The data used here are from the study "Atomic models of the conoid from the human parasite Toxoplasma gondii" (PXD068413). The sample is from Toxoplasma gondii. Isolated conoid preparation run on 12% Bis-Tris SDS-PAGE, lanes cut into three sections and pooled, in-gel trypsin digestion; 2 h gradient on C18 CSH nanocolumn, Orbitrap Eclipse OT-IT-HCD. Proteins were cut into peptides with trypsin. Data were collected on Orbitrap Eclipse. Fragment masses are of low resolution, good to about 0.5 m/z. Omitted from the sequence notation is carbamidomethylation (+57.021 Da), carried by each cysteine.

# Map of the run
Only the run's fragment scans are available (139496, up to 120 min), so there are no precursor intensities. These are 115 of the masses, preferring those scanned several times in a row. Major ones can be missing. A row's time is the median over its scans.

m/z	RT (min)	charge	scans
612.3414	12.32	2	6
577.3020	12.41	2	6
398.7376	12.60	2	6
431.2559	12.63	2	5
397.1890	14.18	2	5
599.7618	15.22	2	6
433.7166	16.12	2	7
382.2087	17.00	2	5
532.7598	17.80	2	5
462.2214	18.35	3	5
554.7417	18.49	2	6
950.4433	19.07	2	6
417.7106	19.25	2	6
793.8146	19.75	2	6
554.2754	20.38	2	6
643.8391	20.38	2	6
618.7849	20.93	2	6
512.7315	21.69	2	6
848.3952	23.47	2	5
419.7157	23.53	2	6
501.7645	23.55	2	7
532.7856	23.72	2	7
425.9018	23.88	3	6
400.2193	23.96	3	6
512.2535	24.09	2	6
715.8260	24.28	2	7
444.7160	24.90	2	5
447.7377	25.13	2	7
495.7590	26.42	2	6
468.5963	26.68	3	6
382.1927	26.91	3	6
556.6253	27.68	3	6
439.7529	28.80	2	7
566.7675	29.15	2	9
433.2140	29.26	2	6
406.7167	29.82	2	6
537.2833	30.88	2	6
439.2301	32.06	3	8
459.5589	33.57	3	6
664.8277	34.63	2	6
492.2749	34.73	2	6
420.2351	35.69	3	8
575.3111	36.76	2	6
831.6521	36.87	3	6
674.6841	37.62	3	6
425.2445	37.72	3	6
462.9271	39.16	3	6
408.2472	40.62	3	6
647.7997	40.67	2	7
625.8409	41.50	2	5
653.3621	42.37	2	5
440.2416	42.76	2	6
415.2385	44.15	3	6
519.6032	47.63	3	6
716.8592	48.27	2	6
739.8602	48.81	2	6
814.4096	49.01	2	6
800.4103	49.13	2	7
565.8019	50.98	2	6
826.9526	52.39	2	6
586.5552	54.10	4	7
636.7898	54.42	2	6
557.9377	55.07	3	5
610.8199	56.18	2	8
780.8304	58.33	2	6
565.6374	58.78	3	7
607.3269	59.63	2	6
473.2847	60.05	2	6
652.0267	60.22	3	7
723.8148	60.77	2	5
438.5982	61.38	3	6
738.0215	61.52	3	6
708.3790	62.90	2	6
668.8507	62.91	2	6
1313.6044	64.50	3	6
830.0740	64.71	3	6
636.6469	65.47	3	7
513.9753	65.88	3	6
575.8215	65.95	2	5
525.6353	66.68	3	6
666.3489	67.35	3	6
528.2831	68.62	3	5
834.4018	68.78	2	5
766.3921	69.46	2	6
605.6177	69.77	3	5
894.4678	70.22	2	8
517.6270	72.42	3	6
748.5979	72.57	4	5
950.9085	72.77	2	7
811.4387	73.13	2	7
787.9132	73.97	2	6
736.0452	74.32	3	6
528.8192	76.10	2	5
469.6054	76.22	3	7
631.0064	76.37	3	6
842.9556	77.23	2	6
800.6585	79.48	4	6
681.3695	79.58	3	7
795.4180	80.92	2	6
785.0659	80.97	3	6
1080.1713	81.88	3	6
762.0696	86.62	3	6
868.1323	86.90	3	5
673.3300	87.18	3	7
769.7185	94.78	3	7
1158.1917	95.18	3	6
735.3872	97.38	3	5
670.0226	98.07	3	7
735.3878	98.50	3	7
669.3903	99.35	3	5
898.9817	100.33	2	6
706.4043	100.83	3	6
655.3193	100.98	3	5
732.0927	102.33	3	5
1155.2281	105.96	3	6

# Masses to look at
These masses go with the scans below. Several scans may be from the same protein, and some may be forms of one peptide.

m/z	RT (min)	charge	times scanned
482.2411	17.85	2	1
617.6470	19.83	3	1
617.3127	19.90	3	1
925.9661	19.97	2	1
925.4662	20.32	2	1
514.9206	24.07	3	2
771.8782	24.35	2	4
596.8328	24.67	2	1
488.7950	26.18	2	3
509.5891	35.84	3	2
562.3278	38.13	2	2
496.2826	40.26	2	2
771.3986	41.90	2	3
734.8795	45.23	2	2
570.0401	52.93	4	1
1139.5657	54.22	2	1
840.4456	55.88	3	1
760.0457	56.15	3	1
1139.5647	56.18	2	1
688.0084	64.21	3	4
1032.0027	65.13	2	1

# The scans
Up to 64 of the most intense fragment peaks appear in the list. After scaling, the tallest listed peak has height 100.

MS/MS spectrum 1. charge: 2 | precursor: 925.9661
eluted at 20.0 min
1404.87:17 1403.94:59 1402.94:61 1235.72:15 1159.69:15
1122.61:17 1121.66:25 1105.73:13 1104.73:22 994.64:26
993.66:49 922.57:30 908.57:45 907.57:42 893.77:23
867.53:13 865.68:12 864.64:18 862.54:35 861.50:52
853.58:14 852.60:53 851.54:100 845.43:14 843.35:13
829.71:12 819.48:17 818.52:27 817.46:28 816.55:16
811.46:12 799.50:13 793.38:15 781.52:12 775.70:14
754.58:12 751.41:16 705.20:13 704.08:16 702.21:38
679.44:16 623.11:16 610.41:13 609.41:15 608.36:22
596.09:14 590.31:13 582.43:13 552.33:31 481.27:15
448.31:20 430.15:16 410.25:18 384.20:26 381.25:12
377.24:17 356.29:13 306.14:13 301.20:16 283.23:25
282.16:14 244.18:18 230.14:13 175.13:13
First choice: AASAM[Oxidation]PALQAAPGSAASHPK via the M+1 peak
Probability correct: 0.99
Annotated peaks: y2 +PK (244.18), y3 +H (381.25), y6 +AAS (610.41), y8 +GS (754.58), y9 +P (851.54), y10 +A (922.57), y11 +A (993.66), y12 +Q (1121.66), y15 +PAL (1402.94), y15²⁺ (702.21), y16²⁺ +M[Oxidation] (775.70), b3 +AAS (230.14), b4 +A (301.20), b5 +M[Oxidation] (448.31), y7-H2O (679.44), y12-H2O²⁺ (552.33), b4-H2O (283.23), y9 iso1 (852.60), y11 iso1 (994.64), y12 iso1 (1122.61), y15 iso1 (1403.94)

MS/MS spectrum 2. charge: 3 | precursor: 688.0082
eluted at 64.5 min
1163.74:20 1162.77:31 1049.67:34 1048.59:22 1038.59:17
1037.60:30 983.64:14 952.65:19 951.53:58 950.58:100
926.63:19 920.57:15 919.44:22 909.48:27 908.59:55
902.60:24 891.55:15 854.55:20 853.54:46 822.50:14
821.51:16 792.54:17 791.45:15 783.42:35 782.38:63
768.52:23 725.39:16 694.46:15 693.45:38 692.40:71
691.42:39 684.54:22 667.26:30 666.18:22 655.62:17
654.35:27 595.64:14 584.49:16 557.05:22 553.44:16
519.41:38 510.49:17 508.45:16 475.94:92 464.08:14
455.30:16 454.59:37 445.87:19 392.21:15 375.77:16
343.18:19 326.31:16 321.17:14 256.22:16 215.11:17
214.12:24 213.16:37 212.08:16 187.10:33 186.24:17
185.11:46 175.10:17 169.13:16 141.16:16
First choice: NPEIVNTASVSPAGAFDASSK
Probability correct: 0.99
Annotated peaks: y3 +SSK (321.17), y6 +FDA (654.35), y7 +A (725.39), y8 +G (782.38), y9 +A (853.54), y10 +P (950.58), y10²⁺ (475.94), y11 +S (1037.60), y11²⁺ (519.41), b2 +NP (212.08), b5 +EIV (553.44), b7 +NT (768.52), b11²⁺ (557.05), y11-H2O²⁺ (510.49), b8-H2O (821.51), b9-H2O (908.59), y8 iso1 (783.42), y9 iso1 (854.55), b9-H2O iso1 (909.48), y10 iso1 (951.53), y11 iso1 (1038.59)

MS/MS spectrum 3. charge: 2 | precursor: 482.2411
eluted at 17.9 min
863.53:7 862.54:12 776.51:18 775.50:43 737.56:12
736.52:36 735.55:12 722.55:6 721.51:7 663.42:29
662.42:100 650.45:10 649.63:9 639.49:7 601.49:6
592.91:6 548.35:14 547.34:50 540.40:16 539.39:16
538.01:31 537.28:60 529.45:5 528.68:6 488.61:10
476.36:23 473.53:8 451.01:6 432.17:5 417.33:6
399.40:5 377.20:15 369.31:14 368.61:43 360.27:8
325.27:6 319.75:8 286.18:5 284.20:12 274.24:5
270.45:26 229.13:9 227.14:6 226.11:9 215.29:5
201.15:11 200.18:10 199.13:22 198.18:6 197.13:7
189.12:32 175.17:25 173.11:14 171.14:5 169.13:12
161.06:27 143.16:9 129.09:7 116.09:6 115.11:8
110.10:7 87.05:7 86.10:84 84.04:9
First choice: TSIDAVSDR
Probability correct: 0.99
Annotated peaks: y1 +R (175.17), y3 +SD (377.20), y4 +V (476.36), y5 +A (547.34), y6 +D (662.42), y7 +I (775.50), y8 +S (862.54), b2 +TS (189.12), b4 +ID (417.33), y3-NH3 (360.27), b2-H2O (171.14), b3-H2O (284.20), b4-H2O (399.40), a2 (161.06), immonium L/I (86.10), y5 iso1 (548.35), y6 iso1 (663.42), y7 iso1 (776.51), y8 iso1 (863.53)

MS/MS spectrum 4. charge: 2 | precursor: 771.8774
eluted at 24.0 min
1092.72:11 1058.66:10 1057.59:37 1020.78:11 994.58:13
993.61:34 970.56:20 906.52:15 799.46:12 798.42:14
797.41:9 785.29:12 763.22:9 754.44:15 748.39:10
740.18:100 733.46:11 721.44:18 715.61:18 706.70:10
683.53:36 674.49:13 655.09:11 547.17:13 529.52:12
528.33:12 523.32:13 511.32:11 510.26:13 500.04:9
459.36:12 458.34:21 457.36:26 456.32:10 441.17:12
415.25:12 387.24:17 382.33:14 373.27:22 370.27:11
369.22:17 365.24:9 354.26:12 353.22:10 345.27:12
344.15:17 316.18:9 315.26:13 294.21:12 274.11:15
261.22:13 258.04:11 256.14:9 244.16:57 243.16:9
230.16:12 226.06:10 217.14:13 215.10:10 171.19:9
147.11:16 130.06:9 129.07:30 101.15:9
First choice: IGSEVSGKFDASAM[Oxidation]K
Probability correct: 0.99
Annotated peaks: y1 +K (147.11), y2 +M[Oxidation] (294.21), y3 +A (365.24), y5 +AS (523.32), y7 +FD (785.29), y8²⁺ +K (457.36), y9 +G (970.56), y10 +S (1057.59), y10²⁺ (529.52), y14²⁺ (715.61), b2 +IG (171.19), b4 +SE (387.24), y1-H2O (129.07), b4-H2O (369.22), a3 (230.16), precursor-H2O²⁺ (763.22), y10 iso1 (1058.66)

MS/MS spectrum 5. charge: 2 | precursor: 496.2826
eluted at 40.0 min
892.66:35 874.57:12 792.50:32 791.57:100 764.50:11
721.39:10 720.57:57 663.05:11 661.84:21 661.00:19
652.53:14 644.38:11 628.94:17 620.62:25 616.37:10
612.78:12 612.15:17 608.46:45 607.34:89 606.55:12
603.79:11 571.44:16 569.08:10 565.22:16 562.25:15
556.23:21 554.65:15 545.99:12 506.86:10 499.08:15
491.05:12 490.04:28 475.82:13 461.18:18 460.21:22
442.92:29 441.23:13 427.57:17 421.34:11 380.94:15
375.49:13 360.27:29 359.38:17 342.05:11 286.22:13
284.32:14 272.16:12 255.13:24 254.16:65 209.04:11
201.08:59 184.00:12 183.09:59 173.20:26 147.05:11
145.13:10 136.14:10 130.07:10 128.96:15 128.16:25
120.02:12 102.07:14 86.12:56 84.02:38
First choice: VTALFTSPR
Probability correct: 0.99
Annotated peaks: y3 +SPR (359.38), y4 +T (460.21), y5 +F (607.34), y6 +L (720.57), y7 +A (791.57), y8 +T (892.66), b2 +VT (201.08), y8-H2O (874.57), b2-H2O (183.09), a2 (173.20), b3-H2O or y2-H2O (254.16), y2 or b3 (272.16), immonium L/I (86.12), immonium F (120.02), y5 iso1 (608.46), y6 iso1 (721.39), y7 iso1 (792.50)

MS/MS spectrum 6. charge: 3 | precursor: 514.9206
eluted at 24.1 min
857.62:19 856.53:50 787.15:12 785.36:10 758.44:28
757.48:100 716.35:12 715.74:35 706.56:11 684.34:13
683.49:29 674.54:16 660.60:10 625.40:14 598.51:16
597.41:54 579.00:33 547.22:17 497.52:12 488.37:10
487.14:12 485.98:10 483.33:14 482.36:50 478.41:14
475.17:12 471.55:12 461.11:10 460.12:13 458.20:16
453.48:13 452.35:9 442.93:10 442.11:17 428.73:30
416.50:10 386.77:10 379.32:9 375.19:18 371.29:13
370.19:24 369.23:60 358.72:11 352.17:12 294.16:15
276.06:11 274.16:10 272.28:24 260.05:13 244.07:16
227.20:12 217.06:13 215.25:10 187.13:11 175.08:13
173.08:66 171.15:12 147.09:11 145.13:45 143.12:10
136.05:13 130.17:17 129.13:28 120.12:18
Same neutral mass as scan 4, at another charge and at about the same time. Recurring here: scan 4's b2, y1, y2, y7 and y14²⁺.
First choice: IGSEVSGKFDASAM[Oxidation]K
Probability correct: 0.99
Annotated peaks: y1 +K (147.09), y2 +M[Oxidation] (294.16), y4 +SA (452.35), y7 +FDA (785.36), y9²⁺ +GK (485.98), y11²⁺ +VS (579.00), y14²⁺ +GSE (715.74), b2 +IG (171.15), b9²⁺ (453.48), b13²⁺ (625.40), y1-H2O (129.13), b4-H2O (369.23), a2 (143.12), immonium F (120.12)

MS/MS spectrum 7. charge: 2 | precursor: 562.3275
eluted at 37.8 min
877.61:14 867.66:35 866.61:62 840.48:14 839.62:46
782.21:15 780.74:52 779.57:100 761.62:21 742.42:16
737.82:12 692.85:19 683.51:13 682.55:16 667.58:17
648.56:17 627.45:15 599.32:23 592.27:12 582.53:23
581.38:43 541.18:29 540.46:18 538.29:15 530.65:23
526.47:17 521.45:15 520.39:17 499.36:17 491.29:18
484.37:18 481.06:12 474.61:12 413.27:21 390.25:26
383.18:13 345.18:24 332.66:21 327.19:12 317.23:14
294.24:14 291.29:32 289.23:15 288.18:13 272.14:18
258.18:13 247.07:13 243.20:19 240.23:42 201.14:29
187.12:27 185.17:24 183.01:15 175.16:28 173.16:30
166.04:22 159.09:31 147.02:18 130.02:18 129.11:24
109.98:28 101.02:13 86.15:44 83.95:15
First choice: ASVSPTPPLVR
Probability correct: 0.99
Annotated peaks: y1 +R (175.16), y4 +PLV (484.37), y5 +P (581.38), y5²⁺ (291.29), y6 +T (682.55), y7 +P (779.57), y7²⁺ (390.25), y8 +S (866.61), b2 +AS (159.09), b3 +V (258.18), b4 +S (345.18), b3-H2O (240.23), b4-H2O (327.19), a4 (317.23), immonium L/I (86.15), y7 iso1 (780.74), y8 iso1 (867.66)

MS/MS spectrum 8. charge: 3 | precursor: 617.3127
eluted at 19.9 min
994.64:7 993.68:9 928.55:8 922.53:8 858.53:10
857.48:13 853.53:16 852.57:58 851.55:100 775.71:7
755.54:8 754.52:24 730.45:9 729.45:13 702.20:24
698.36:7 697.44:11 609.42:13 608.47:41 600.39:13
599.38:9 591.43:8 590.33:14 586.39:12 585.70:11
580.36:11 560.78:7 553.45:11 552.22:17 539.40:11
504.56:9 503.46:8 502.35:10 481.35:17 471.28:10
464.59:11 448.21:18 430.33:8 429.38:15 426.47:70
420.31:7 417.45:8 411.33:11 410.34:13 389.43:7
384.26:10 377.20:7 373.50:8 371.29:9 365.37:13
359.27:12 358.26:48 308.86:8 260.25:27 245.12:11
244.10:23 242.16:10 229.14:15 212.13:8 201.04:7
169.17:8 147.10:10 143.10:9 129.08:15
First choice: AASAM[Oxidation]PALQAAPGSAASHPK
Probability correct: 0.99
Annotated peaks: y1 +K (147.10), y2 +P (244.10), y5 +ASH (539.40), y7 +SA (697.44), y8 +G (754.52), y9 +P (851.55), y9²⁺ (426.47), y10 +A (922.53), y11 +A (993.68), y15²⁺ (702.20), y16²⁺ +M[Oxidation] (775.71), b2 +AA (143.10), b5 +SAM[Oxidation] (448.21), b8 +PAL (729.45), b9 +Q (857.48), b10 +A (928.55), b3-H2O (212.13), y8 iso1 (755.54), y11 iso1 (994.64)

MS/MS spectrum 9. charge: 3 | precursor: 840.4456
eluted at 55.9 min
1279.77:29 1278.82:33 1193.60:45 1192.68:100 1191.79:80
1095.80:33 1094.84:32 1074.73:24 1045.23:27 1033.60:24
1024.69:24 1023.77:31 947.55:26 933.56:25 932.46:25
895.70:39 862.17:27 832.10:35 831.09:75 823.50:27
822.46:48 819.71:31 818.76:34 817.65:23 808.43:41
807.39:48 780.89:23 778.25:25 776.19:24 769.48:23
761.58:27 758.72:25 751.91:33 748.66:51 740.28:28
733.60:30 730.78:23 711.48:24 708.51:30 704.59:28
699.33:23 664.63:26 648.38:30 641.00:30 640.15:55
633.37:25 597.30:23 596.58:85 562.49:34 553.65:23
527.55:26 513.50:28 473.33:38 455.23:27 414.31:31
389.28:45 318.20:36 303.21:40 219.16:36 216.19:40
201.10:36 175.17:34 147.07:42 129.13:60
First choice: SKNPEIVNTASVSPAGAFDASSKLK via the M+1 peak
Probability correct: 0.98
Annotated peaks: y1 +K (147.07), y5 (562.49), y6 +A (633.37), y8 +FD (895.70), y10 +GA (1023.77), y11 +A (1094.84), y12 +P (1191.79), y12²⁺ (596.58), y13 +S (1278.82), y13²⁺ (640.15), y22³⁺ (730.78), b2 +SK (216.19), b13²⁺ (664.63), y1-H2O (129.13), y7 or b15²⁺ (748.66), y10 iso1 (1024.69), y13 iso1 (1279.77)

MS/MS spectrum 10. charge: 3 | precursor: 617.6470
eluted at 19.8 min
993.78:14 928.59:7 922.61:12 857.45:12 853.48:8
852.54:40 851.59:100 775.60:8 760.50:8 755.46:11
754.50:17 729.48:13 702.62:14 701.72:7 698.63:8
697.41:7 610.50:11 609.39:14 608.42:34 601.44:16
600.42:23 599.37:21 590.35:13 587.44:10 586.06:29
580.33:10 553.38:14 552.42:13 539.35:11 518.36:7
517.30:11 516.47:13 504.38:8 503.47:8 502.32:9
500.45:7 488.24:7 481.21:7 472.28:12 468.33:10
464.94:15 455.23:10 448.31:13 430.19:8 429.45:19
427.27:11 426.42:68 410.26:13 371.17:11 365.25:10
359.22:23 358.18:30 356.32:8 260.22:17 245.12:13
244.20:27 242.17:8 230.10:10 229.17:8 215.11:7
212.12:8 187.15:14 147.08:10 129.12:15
First choice: AASAM[Oxidation]PALQAAPGSAASHPK via the M+1 peak
Probability correct: 0.99
Annotated peaks: y1 +K (147.08), y2 +P (244.20), y4 +SH (468.33), y5 +A (539.35), y7 +SA (697.41), y8 +G (754.50), y9 +P (851.59), y9²⁺ (426.42), y10 +A (922.61), y16²⁺ (775.60), b5 (448.31), b8 +PAL (729.48), b9 +Q (857.45), b10 +A (928.59), b10²⁺ (464.94), b11²⁺ +A (500.45)

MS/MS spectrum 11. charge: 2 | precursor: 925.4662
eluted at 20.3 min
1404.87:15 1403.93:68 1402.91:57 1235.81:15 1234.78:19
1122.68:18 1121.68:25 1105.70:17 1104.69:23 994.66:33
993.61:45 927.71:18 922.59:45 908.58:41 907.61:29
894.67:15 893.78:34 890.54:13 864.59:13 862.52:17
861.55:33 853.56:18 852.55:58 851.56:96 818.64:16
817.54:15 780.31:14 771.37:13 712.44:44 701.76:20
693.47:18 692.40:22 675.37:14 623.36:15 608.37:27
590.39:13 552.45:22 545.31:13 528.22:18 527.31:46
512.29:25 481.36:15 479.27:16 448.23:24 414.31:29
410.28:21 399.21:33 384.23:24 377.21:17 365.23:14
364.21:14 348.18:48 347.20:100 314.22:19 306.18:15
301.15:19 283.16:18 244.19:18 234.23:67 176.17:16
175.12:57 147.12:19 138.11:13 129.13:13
The same neutral mass as scan 8, at another charge and at about the same time. Shared peaks include that scan's b5, y1, y2, y9, y10 and y11.
First choice: AASAM[Oxidation]PALQAAPGSAASHPK
Probability correct: 0.99
Annotated peaks: y1 +K (147.12), y2 +P (244.19), y9 (851.56), y10 +A (922.59), y11 +A (993.61), y12 +Q (1121.68), y13 +L (1234.78), y15 +PA (1402.91), b4 (301.15), b5 +M[Oxidation] (448.23), b6 +P (545.31), y1-H2O (129.13), y3-NH3 (364.21), b4-H2O (283.16), b6-H2O (527.31), b6-H2O iso1 (528.22), y9 iso1 (852.55), y11 iso1 (994.66), y12 iso1 (1122.68), y13 iso1 (1235.81)

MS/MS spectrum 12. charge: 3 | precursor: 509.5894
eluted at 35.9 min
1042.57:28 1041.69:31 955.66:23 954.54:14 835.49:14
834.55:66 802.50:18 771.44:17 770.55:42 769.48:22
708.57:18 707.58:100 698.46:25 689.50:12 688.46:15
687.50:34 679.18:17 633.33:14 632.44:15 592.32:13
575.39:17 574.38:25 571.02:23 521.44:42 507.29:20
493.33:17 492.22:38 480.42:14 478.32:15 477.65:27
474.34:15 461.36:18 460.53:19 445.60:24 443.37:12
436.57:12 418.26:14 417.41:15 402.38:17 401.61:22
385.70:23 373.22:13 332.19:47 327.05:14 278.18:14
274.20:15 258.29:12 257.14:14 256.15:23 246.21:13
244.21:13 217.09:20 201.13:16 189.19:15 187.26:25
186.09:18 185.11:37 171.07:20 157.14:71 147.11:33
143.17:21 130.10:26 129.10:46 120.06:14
Relative to scan 6, the neutral mass is about 15.99 Da lighter. Shared peaks include scan 6's b2 and y1. Shifted by that mass, divided by the ion's charge: that scan's y2 to 278.18, y7 to 769.48, y11²⁺ to 571.02, y14²⁺ to 707.58.
First choice: IGSEVSGKFDASAMK
Probability correct: 0.99
Annotated peaks: y1 +K (147.11), y2 +M (278.18), y5 +ASA (507.29), y7 +FD (769.48), y9 +GK (954.54), y10 +S (1041.69), y10²⁺ (521.44), y11²⁺ +V (571.02), y13²⁺ +SE (679.18), y14²⁺ +G (707.58), b2 +IG (171.07), y1-H2O (129.10), a2 (143.17), immonium F (120.06)

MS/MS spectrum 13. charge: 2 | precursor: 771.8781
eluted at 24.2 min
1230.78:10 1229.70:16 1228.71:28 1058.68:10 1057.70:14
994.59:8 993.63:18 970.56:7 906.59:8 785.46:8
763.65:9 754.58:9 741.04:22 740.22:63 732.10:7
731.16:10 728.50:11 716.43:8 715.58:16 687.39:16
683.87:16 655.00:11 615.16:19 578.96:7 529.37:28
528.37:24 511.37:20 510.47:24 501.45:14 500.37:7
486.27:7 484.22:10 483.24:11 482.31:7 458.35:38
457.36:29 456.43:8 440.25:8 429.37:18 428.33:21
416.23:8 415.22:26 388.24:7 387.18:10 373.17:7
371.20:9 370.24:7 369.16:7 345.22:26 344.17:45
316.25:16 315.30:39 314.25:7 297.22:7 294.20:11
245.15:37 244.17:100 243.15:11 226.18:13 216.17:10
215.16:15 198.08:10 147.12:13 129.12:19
Same precursor as scan 4 and at about the same time. Recurring here: that scan's y1, y2, y7, y8²⁺, y9, y10, y10²⁺ and y14²⁺.
First choice: IGSEVSGKFDASAM[Oxidation]K
Probability correct: 0.99
Annotated peaks: y1 +K (147.12), y2 +M[Oxidation] (294.20), y7 (785.46), y8²⁺ +K (457.36), y9 +G (970.56), y10 +S (1057.70), y10²⁺ (529.37), y11²⁺ +V (578.96), y14²⁺ +GSE (715.58), b4 (387.18), b5 +V (486.27), y1-H2O (129.12), b4-H2O (369.16), a5 (458.35), y10 iso1 (1058.68)

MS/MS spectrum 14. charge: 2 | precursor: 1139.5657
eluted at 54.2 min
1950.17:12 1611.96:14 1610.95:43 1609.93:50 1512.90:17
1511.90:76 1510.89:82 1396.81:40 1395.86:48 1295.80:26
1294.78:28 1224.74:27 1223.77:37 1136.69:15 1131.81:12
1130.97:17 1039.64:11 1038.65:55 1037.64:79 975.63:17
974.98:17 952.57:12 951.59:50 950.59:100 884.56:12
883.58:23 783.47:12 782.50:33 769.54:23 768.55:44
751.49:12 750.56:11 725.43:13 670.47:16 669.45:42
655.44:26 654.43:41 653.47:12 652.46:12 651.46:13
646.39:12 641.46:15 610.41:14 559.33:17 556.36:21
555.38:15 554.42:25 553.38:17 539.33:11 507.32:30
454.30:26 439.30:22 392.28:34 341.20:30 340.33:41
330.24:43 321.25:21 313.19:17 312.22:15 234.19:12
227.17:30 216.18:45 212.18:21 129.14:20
Compared with scan 2, the neutral mass is about 216.11 Da heavier. Shared peaks include scan 2's y3, y6, y7, y8, y10 and y11.
First choice: SKNPEIVN[Deamidated]TASVSPAGAFDASSK
Probability correct: 0.98
Annotated peaks: y2 +SK (234.19), y3 +S (321.25), y4 +A (392.28), y5 +D (507.32), y6 +F (654.43), y7 +A (725.43), y8 +G (782.50), y10 +PA (950.59), y11 +S (1037.64), y12 +V (1136.69), y13 +S (1223.77), y14 +A (1294.78), y15 +T (1395.86), y16 +N[Deamidated] (1510.89), y17 +V (1609.93), y20²⁺ +PEI (974.98), b2 +SK (216.18), b3 +N (330.24), b5 +PE (556.36), b6 +I (669.45), b7 +V (768.55), b8 +N[Deamidated] (883.58), y1-H2O (129.14), b3-H2O (312.22), b3-NH3 (313.19), b5-NH3 (539.33), b6-H2O (651.46), b7-H2O (750.56), b7-NH3 (751.49), a6 (641.46), precursor-H2O²⁺ (1130.97), b6 iso1 (670.47), b7 iso1 (769.54), y8 iso1 (783.47), b8 iso1 (884.56), y10 iso1 (951.59), y11 iso1 (1038.65), y14 iso1 (1295.80), y15 iso1 (1396.81), y16 iso1 (1511.90), y17 iso1 (1610.95)

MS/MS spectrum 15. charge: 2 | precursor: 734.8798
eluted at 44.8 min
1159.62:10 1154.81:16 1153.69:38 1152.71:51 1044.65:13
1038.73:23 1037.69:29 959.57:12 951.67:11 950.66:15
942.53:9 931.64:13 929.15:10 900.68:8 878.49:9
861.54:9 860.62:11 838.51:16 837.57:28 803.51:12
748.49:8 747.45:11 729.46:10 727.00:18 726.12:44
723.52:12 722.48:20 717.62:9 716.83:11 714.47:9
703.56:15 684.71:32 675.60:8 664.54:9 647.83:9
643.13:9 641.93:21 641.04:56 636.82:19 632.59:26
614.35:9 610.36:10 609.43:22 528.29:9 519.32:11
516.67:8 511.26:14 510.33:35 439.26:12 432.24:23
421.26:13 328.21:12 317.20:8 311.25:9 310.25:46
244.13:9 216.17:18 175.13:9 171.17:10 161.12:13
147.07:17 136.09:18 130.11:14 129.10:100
First choice: TSKDSLDIVAEYK
Probability correct: 0.99
Annotated peaks: y1 +K (147.07), y2 +Y (310.25), y3 +E (439.26), y4 +A (510.33), y5 +V (609.43), y6 +I (722.48), y7 +D (837.57), y8 +L (950.66), y9 +S (1037.69), y10 +D (1152.71), y11²⁺ +K (641.04), y12²⁺ +S (684.71), b3 +TSK (317.20), b4 +D (432.24), b5 +S (519.32), b7 +LD (747.45), b8 +I (860.62), b9 +V (959.57), b11 +AE (1159.62), y1-H2O (129.10), y3-H2O (421.26), y12-H2O²⁺ (675.60), b2-H2O (171.17), b6-H2O (614.35), b7-H2O (729.46), b9-NH3 (942.53), a2 (161.12), a9 (931.64), precursor-H2O²⁺ (726.12), immonium Y (136.09), y4 iso1 (511.26), y5 iso1 (610.36), y6 iso1 (723.52), y7 iso1 (838.51), y8 iso1 (951.67), y9 iso1 (1038.73), y10 iso1 (1153.69)

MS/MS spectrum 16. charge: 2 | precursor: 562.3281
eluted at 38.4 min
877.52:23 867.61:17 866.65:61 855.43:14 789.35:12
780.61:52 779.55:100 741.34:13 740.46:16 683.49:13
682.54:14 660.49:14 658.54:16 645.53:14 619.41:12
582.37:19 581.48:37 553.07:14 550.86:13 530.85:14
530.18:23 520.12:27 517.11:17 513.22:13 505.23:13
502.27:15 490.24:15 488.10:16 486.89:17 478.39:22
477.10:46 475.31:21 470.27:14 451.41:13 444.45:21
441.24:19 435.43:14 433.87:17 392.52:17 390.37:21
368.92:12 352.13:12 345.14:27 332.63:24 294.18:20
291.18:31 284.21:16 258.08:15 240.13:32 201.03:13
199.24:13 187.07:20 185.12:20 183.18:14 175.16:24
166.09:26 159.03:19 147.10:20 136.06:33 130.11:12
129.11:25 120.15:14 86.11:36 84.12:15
The same precursor as scan 7. Shared peaks include scan 7's b4, y1, y5, y5²⁺, y6, y7, y7²⁺ and y8.
First choice: ASVSPTPPLVR
Probability correct: 0.98
Annotated peaks: y1 +R (175.16), y5 (581.48), y5²⁺ (291.18), y6 +T (682.54), y7 +P (779.55), y7²⁺ (390.37), y8 +S (866.65), y8²⁺ (433.87), b2 +AS (159.03), b3 +V (258.08), b4 +S (345.14), b3-H2O (240.13), immonium L/I (86.11), y7 iso1 (780.61), y8 iso1 (867.61)

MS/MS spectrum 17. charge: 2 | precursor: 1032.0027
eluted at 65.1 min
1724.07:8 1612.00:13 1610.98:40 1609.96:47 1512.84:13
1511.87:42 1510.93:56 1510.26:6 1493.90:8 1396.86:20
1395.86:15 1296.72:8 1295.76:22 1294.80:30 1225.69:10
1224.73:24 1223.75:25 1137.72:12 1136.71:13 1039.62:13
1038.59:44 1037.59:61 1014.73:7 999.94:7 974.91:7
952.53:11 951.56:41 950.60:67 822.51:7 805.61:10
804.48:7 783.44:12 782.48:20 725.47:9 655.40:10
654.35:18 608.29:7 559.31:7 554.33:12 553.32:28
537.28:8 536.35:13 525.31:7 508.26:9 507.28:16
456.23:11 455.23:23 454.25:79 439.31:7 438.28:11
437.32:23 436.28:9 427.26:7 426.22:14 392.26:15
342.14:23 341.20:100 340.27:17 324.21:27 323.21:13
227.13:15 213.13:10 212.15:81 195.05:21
Against scan 2, this peptide measures about 0.99 Da heavier. Recurring here: scan 2's b2, b5, y6, y7, y8, y10 and y11.
First choice: NPEIVN[Deamidated]TASVSPAGAFDASSK
Probability correct: 0.85
Lower-ranked matches: none of these (0.15)
Annotated peaks: y4 (392.26), y5 +D (507.28), y6 +F (654.35), y7 +A (725.47), y8 +G (782.48), y10 +PA (950.60), y11 +S (1037.59), y12 +V (1136.71), y13 +S (1223.75), y14 +A (1294.80), y15 +T (1395.86), y16 +N[Deamidated] (1510.93), y17 +V (1609.96), y17²⁺ (805.61), y20²⁺ +PEI (974.91), b2 +NP (212.15), b3 +E (341.20), b4 +I (454.25), b5 +V (553.32), y16-NH3 (1493.90), b2-NH3 (195.05), b3-H2O (323.21), b3-NH3 (324.21), b4-H2O (436.28), b4-NH3 (437.32), b5-NH3 (536.35), b8-H2O (822.51), a4 (426.22), a5 (525.31), b4 iso1 (455.23), b5 iso1 (554.33), y6 iso1 (655.40), y8 iso1 (783.44), y10 iso1 (951.56), y11 iso1 (1038.59), y13 iso1 (1224.73), y14 iso1 (1295.76), y16 iso1 (1511.87), y17 iso1 (1610.98)

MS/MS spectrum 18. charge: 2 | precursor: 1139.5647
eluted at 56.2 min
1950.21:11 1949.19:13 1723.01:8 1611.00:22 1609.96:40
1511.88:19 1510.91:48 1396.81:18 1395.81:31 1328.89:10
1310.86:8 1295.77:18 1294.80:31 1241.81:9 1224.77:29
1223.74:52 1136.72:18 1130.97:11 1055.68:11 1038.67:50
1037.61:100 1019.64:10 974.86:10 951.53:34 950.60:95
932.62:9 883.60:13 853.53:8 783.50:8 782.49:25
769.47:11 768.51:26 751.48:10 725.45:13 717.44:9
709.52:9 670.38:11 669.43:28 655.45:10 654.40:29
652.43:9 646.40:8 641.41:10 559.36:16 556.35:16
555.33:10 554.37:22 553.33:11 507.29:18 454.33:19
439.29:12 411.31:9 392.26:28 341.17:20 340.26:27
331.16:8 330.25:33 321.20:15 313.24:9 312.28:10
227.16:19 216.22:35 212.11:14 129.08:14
Same precursor as scan 14, but 2 min later. Recurring here: that scan's y10, y11, y12, y13, y14, y15, y16 and y17.
First choice: SKNPEIVN[Deamidated]TASVSPAGAFDASSK
Probability correct: 0.98
Annotated peaks: y3 +SSK (321.20), y4 +A (392.26), y5 +D (507.29), y6 +F (654.40), y7 +A (725.45), y8 +G (782.49), y9 +A (853.53), y10 +P (950.60), y11 +S (1037.61), y12 +V (1136.72), y13 +S (1223.74), y14 +A (1294.80), y15 +T (1395.81), y16 +N[Deamidated] (1510.91), y17 +V (1609.96), y18 +I (1723.01), y20 +PE (1949.19), b2 +SK (216.22), b3 +N (330.25), b5 +PE (556.35), b6 +I (669.43), b7 +V (768.51), b8 +N[Deamidated] (883.60), b10 +TA (1055.68), b12 +SV (1241.81), b13 +S (1328.89), y10-H2O (932.62), y11-H2O (1019.64), b3-H2O (312.28), b6-NH3 (652.43), b7-NH3 (751.48), b13-H2O (1310.86), a6 (641.41), precursor-H2O²⁺ (1130.97), y6 iso1 (655.45), b6 iso1 (670.38), b7 iso1 (769.47), y8 iso1 (783.50), y10 iso1 (951.53), y11 iso1 (1038.67), y14 iso1 (1295.77), y15 iso1 (1396.81), y16 iso1 (1511.88), y17 iso1 (1611.00), y20 iso1 (1950.21)

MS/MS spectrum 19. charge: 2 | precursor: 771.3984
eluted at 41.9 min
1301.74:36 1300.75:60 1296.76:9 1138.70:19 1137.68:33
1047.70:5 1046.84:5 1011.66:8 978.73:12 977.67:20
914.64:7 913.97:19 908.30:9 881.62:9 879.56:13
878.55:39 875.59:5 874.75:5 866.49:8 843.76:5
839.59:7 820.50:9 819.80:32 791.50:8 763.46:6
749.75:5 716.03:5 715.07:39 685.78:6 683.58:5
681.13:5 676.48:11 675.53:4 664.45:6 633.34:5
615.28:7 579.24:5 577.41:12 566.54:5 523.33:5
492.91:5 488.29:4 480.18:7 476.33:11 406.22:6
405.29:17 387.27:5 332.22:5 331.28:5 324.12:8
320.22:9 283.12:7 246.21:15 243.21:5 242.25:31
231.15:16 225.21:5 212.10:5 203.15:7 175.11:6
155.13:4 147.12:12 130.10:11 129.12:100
First choice: LKYCVSDVTTEVK
Probability correct: 0.99
Annotated peaks: y1 +K (147.12), y2 +V (246.21), y4 +TE (476.33), y5 +T (577.41), y6 +V (676.48), y7 +D (791.50), y8 +S (878.55), y9 +V (977.67), y10 +C (1137.68), y11 +Y (1300.75), y12²⁺ +K (715.07), b2 +LK (242.25), b3 +Y (405.29), b5 +CV (664.45), b7 +SD (866.49), b11 (1296.76), y1-H2O (129.12), b2-NH3 (225.21), b3 iso1 (406.22), y8 iso1 (879.56), y9 iso1 (978.73), y10 iso1 (1138.70), y11 iso1 (1301.74)

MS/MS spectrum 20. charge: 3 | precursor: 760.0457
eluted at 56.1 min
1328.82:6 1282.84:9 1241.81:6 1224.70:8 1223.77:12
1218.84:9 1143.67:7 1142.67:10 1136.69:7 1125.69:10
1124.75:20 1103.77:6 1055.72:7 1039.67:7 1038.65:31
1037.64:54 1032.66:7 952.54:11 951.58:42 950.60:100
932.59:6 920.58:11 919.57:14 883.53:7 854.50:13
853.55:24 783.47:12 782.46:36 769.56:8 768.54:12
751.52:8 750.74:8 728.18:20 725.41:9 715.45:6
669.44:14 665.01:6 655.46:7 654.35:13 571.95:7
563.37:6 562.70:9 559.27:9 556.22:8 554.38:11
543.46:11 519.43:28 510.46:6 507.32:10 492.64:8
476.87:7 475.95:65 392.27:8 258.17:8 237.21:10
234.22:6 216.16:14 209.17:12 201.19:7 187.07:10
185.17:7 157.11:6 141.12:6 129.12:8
Same neutral mass as scan 18, in a different charge state and at about the same time. The peaks in common include that scan's y5, y6, y7, y8, y9, y10, y11 and y12.
First choice: SKNPEIVN[Deamidated]TASVSPAGAFDASSK
Probability correct: 0.95
Annotated peaks: y2 +SK (234.22), y4 +AS (392.27), y5 +D (507.32), y6 +F (654.35), y7 +A (725.41), y8 +G (782.46), y9 +A (853.55), y10 +P (950.60), y10²⁺ (475.95), y11 +S (1037.64), y11²⁺ (519.43), y12 +V (1136.69), b2 +SK (216.16), b6 (669.44), b7 +V (768.54), b8 +N[Deamidated] (883.53), b10 +TA (1055.72), b11 +S (1142.67), b11²⁺ (571.95), b12 +V (1241.81), b13 +S (1328.82), b13²⁺ (665.01), y1-H2O (129.12), y10-H2O (932.59), y11-H2O²⁺ (510.46), b7-NH3 (751.52), b11-H2O (1124.75), y13 or b12-H2O (1223.77), y6 iso1 (655.46), b7 iso1 (769.56), y8 iso1 (783.47), y9 iso1 (854.50), y10 iso1 (951.58), y11 iso1 (1038.65), b11-H2O iso1 (1125.69), b11 iso1 (1143.67)

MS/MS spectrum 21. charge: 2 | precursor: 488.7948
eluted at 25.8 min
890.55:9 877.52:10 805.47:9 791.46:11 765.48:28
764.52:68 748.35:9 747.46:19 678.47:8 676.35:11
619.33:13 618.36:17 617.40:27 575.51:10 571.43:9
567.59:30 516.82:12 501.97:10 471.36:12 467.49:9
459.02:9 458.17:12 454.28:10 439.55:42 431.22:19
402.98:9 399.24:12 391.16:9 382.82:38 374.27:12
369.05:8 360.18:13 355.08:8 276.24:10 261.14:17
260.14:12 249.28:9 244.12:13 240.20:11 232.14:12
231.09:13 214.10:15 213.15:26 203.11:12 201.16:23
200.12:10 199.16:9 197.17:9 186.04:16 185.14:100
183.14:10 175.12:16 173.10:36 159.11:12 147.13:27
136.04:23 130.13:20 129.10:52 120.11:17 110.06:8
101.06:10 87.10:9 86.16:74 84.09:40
First choice: VLFKDLNK
Probability correct: 0.90
Annotated peaks: y1 +K (147.13), y2 +N (261.14), y3 +L (374.27), y5 +KD (617.40), y6 +F (764.52), y6²⁺ (382.82), y7 +L (877.52), y7²⁺ (439.55), b2 +VL (213.15), b3 +F (360.18), y1-H2O (129.10), y2-NH3 (244.12), y6-NH3 (747.46), b4-NH3 (471.36), a2 (185.14), immonium L/I (86.16), immonium F (120.11), y6-NH3 iso1 (748.35), y6 iso1 (765.48)

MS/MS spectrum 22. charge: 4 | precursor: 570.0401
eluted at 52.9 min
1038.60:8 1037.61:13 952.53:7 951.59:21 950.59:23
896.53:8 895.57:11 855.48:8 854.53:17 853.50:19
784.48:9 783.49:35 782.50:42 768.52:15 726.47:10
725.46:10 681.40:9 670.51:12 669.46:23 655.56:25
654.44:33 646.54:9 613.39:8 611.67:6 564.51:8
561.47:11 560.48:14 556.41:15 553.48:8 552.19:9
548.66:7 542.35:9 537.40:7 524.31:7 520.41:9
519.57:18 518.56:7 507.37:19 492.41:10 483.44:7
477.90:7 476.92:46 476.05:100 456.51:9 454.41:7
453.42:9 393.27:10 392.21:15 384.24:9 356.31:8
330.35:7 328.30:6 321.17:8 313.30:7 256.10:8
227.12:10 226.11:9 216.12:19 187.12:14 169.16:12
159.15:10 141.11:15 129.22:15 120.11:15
Against scan 18, this peptide measures about 0.98 Da lighter. Shared peaks include that scan's y3, y5, y6, y7, y8, y9, y10 and y11.
First choice: SKNPEIVNTASVSPAGAFDASSK
Probability correct: 0.99
Annotated peaks: y3 +SSK (321.17), y5 +DA (507.37), y6 +F (654.44), y7 +A (725.46), y8 +G (782.50), y9 +A (853.50), y10 +P (950.59), y10²⁺ (476.05), y11 +S (1037.61), y11²⁺ (519.57), b3 +SKN (330.35), b5 +PE (556.41), b6 +I (669.46), b7 +V (768.52), b9²⁺ +NT (492.41), y1-H2O (129.22), b3-NH3 (313.30), immonium F (120.11), b6 iso1 (670.51), y11 iso1 (1038.60)

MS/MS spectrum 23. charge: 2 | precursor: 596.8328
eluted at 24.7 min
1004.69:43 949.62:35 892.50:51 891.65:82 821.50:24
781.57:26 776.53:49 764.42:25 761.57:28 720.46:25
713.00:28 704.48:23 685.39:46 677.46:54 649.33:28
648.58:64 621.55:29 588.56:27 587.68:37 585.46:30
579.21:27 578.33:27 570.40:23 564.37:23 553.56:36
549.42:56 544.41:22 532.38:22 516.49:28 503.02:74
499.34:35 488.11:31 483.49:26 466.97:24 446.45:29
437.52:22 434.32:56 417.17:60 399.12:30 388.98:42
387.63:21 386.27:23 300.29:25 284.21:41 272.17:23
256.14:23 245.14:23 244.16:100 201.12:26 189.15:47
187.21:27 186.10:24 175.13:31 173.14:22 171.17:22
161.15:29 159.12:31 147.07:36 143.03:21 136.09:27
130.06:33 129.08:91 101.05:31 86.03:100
First choice: STIDVKYAAPK
Probability correct: 0.99
Annotated peaks: y1 +K (147.07), y2 +P (244.16), y4 +AA (386.27), y5 +Y (549.42), y6 +K (677.46), y7 +V (776.53), y7²⁺ (388.98), y8 +D (891.65), y8²⁺ (446.45), y9 +I (1004.69), y9²⁺ (503.02), y10²⁺ +T (553.56), b2 +ST (189.15), b4 +ID (417.17), b5 +V (516.49), b9 (949.62), y1-H2O (129.08), y5-NH3 (532.38), b2-H2O (171.17), b3-H2O (284.21), a2 (161.15), precursor-H2O²⁺ (587.68), immonium L/I (86.03), immonium Y (136.09), y8 iso1 (892.50)

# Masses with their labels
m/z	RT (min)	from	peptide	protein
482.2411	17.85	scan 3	TSIDAVSDR	Transmembrane protein (A0A125YUJ8)
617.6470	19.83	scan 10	AASAM[Oxidation]PALQAAPGSAASHPK via the M+1 peak	Transmembrane protein (A0A125YUJ8)
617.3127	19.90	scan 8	AASAM[Oxidation]PALQAAPGSAASHPK	Transmembrane protein (A0A125YUJ8)
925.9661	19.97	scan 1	AASAM[Oxidation]PALQAAPGSAASHPK via the M+1 peak	Transmembrane protein (A0A125YUJ8)
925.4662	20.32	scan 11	AASAM[Oxidation]PALQAAPGSAASHPK	Transmembrane protein (A0A125YUJ8)
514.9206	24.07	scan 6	IGSEVSGKFDASAM[Oxidation]K	Eukaryotic porin protein (A0A125YUK0)
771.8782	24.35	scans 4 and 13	IGSEVSGKFDASAM[Oxidation]K	Eukaryotic porin protein (A0A125YUK0)
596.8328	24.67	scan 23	STIDVKYAAPK	Eukaryotic porin protein (A0A125YUK0)
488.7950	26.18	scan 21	VLFKDLNK	Eukaryotic porin protein (A0A125YUK0)
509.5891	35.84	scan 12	IGSEVSGKFDASAMK	Eukaryotic porin protein (A0A125YUK0)
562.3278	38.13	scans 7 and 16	ASVSPTPPLVR	Transmembrane protein (A0A125YUJ8)
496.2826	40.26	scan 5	VTALFTSPR	Transmembrane protein (A0A125YUJ8)
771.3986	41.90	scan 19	LKYCVSDVTTEVK	Eukaryotic porin protein (A0A125YUK0)
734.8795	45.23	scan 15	TSKDSLDIVAEYK	Eukaryotic porin protein (A0A125YUK0)
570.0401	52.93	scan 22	SKNPEIVNTASVSPAGAFDASSK	Eukaryotic porin protein (A0A125YUK0)
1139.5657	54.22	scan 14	SKNPEIVN[Deamidated]TASVSPAGAFDASSK	Eukaryotic porin protein (A0A125YUK0)
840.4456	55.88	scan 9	SKNPEIVNTASVSPAGAFDASSKLK via the M+1 peak	Eukaryotic porin protein (A0A125YUK0)
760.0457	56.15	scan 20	SKNPEIVN[Deamidated]TASVSPAGAFDASSK	Eukaryotic porin protein (A0A125YUK0)
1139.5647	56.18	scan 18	SKNPEIVN[Deamidated]TASVSPAGAFDASSK	Eukaryotic porin protein (A0A125YUK0)
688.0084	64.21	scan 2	NPEIVNTASVSPAGAFDASSK	Eukaryotic porin protein (A0A125YUK0)
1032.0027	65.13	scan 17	NPEIVN[Deamidated]TASVSPAGAFDASSK	Eukaryotic porin protein (A0A125YUK0)

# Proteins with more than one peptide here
- Scans 1, 3, 5, 7, 8, 10, 11 and 16: 4 peptides of Transmembrane protein (TGME49_263660, A0A125YUJ8). These scans cover residues 65-84, 90-109 and 273-281 of its 282 residues.
- Scans 2, 4, 6, 9, 12, 13, 14, 15, 17, 18, 19, 20, 21, 22 and 23: 8 peptides of Eukaryotic porin protein (TGME49_263300, A0A125YUK0). These scans cover residues 2-9, 33-68, 75-85, 102-114 and 144-158 of its 290 residues.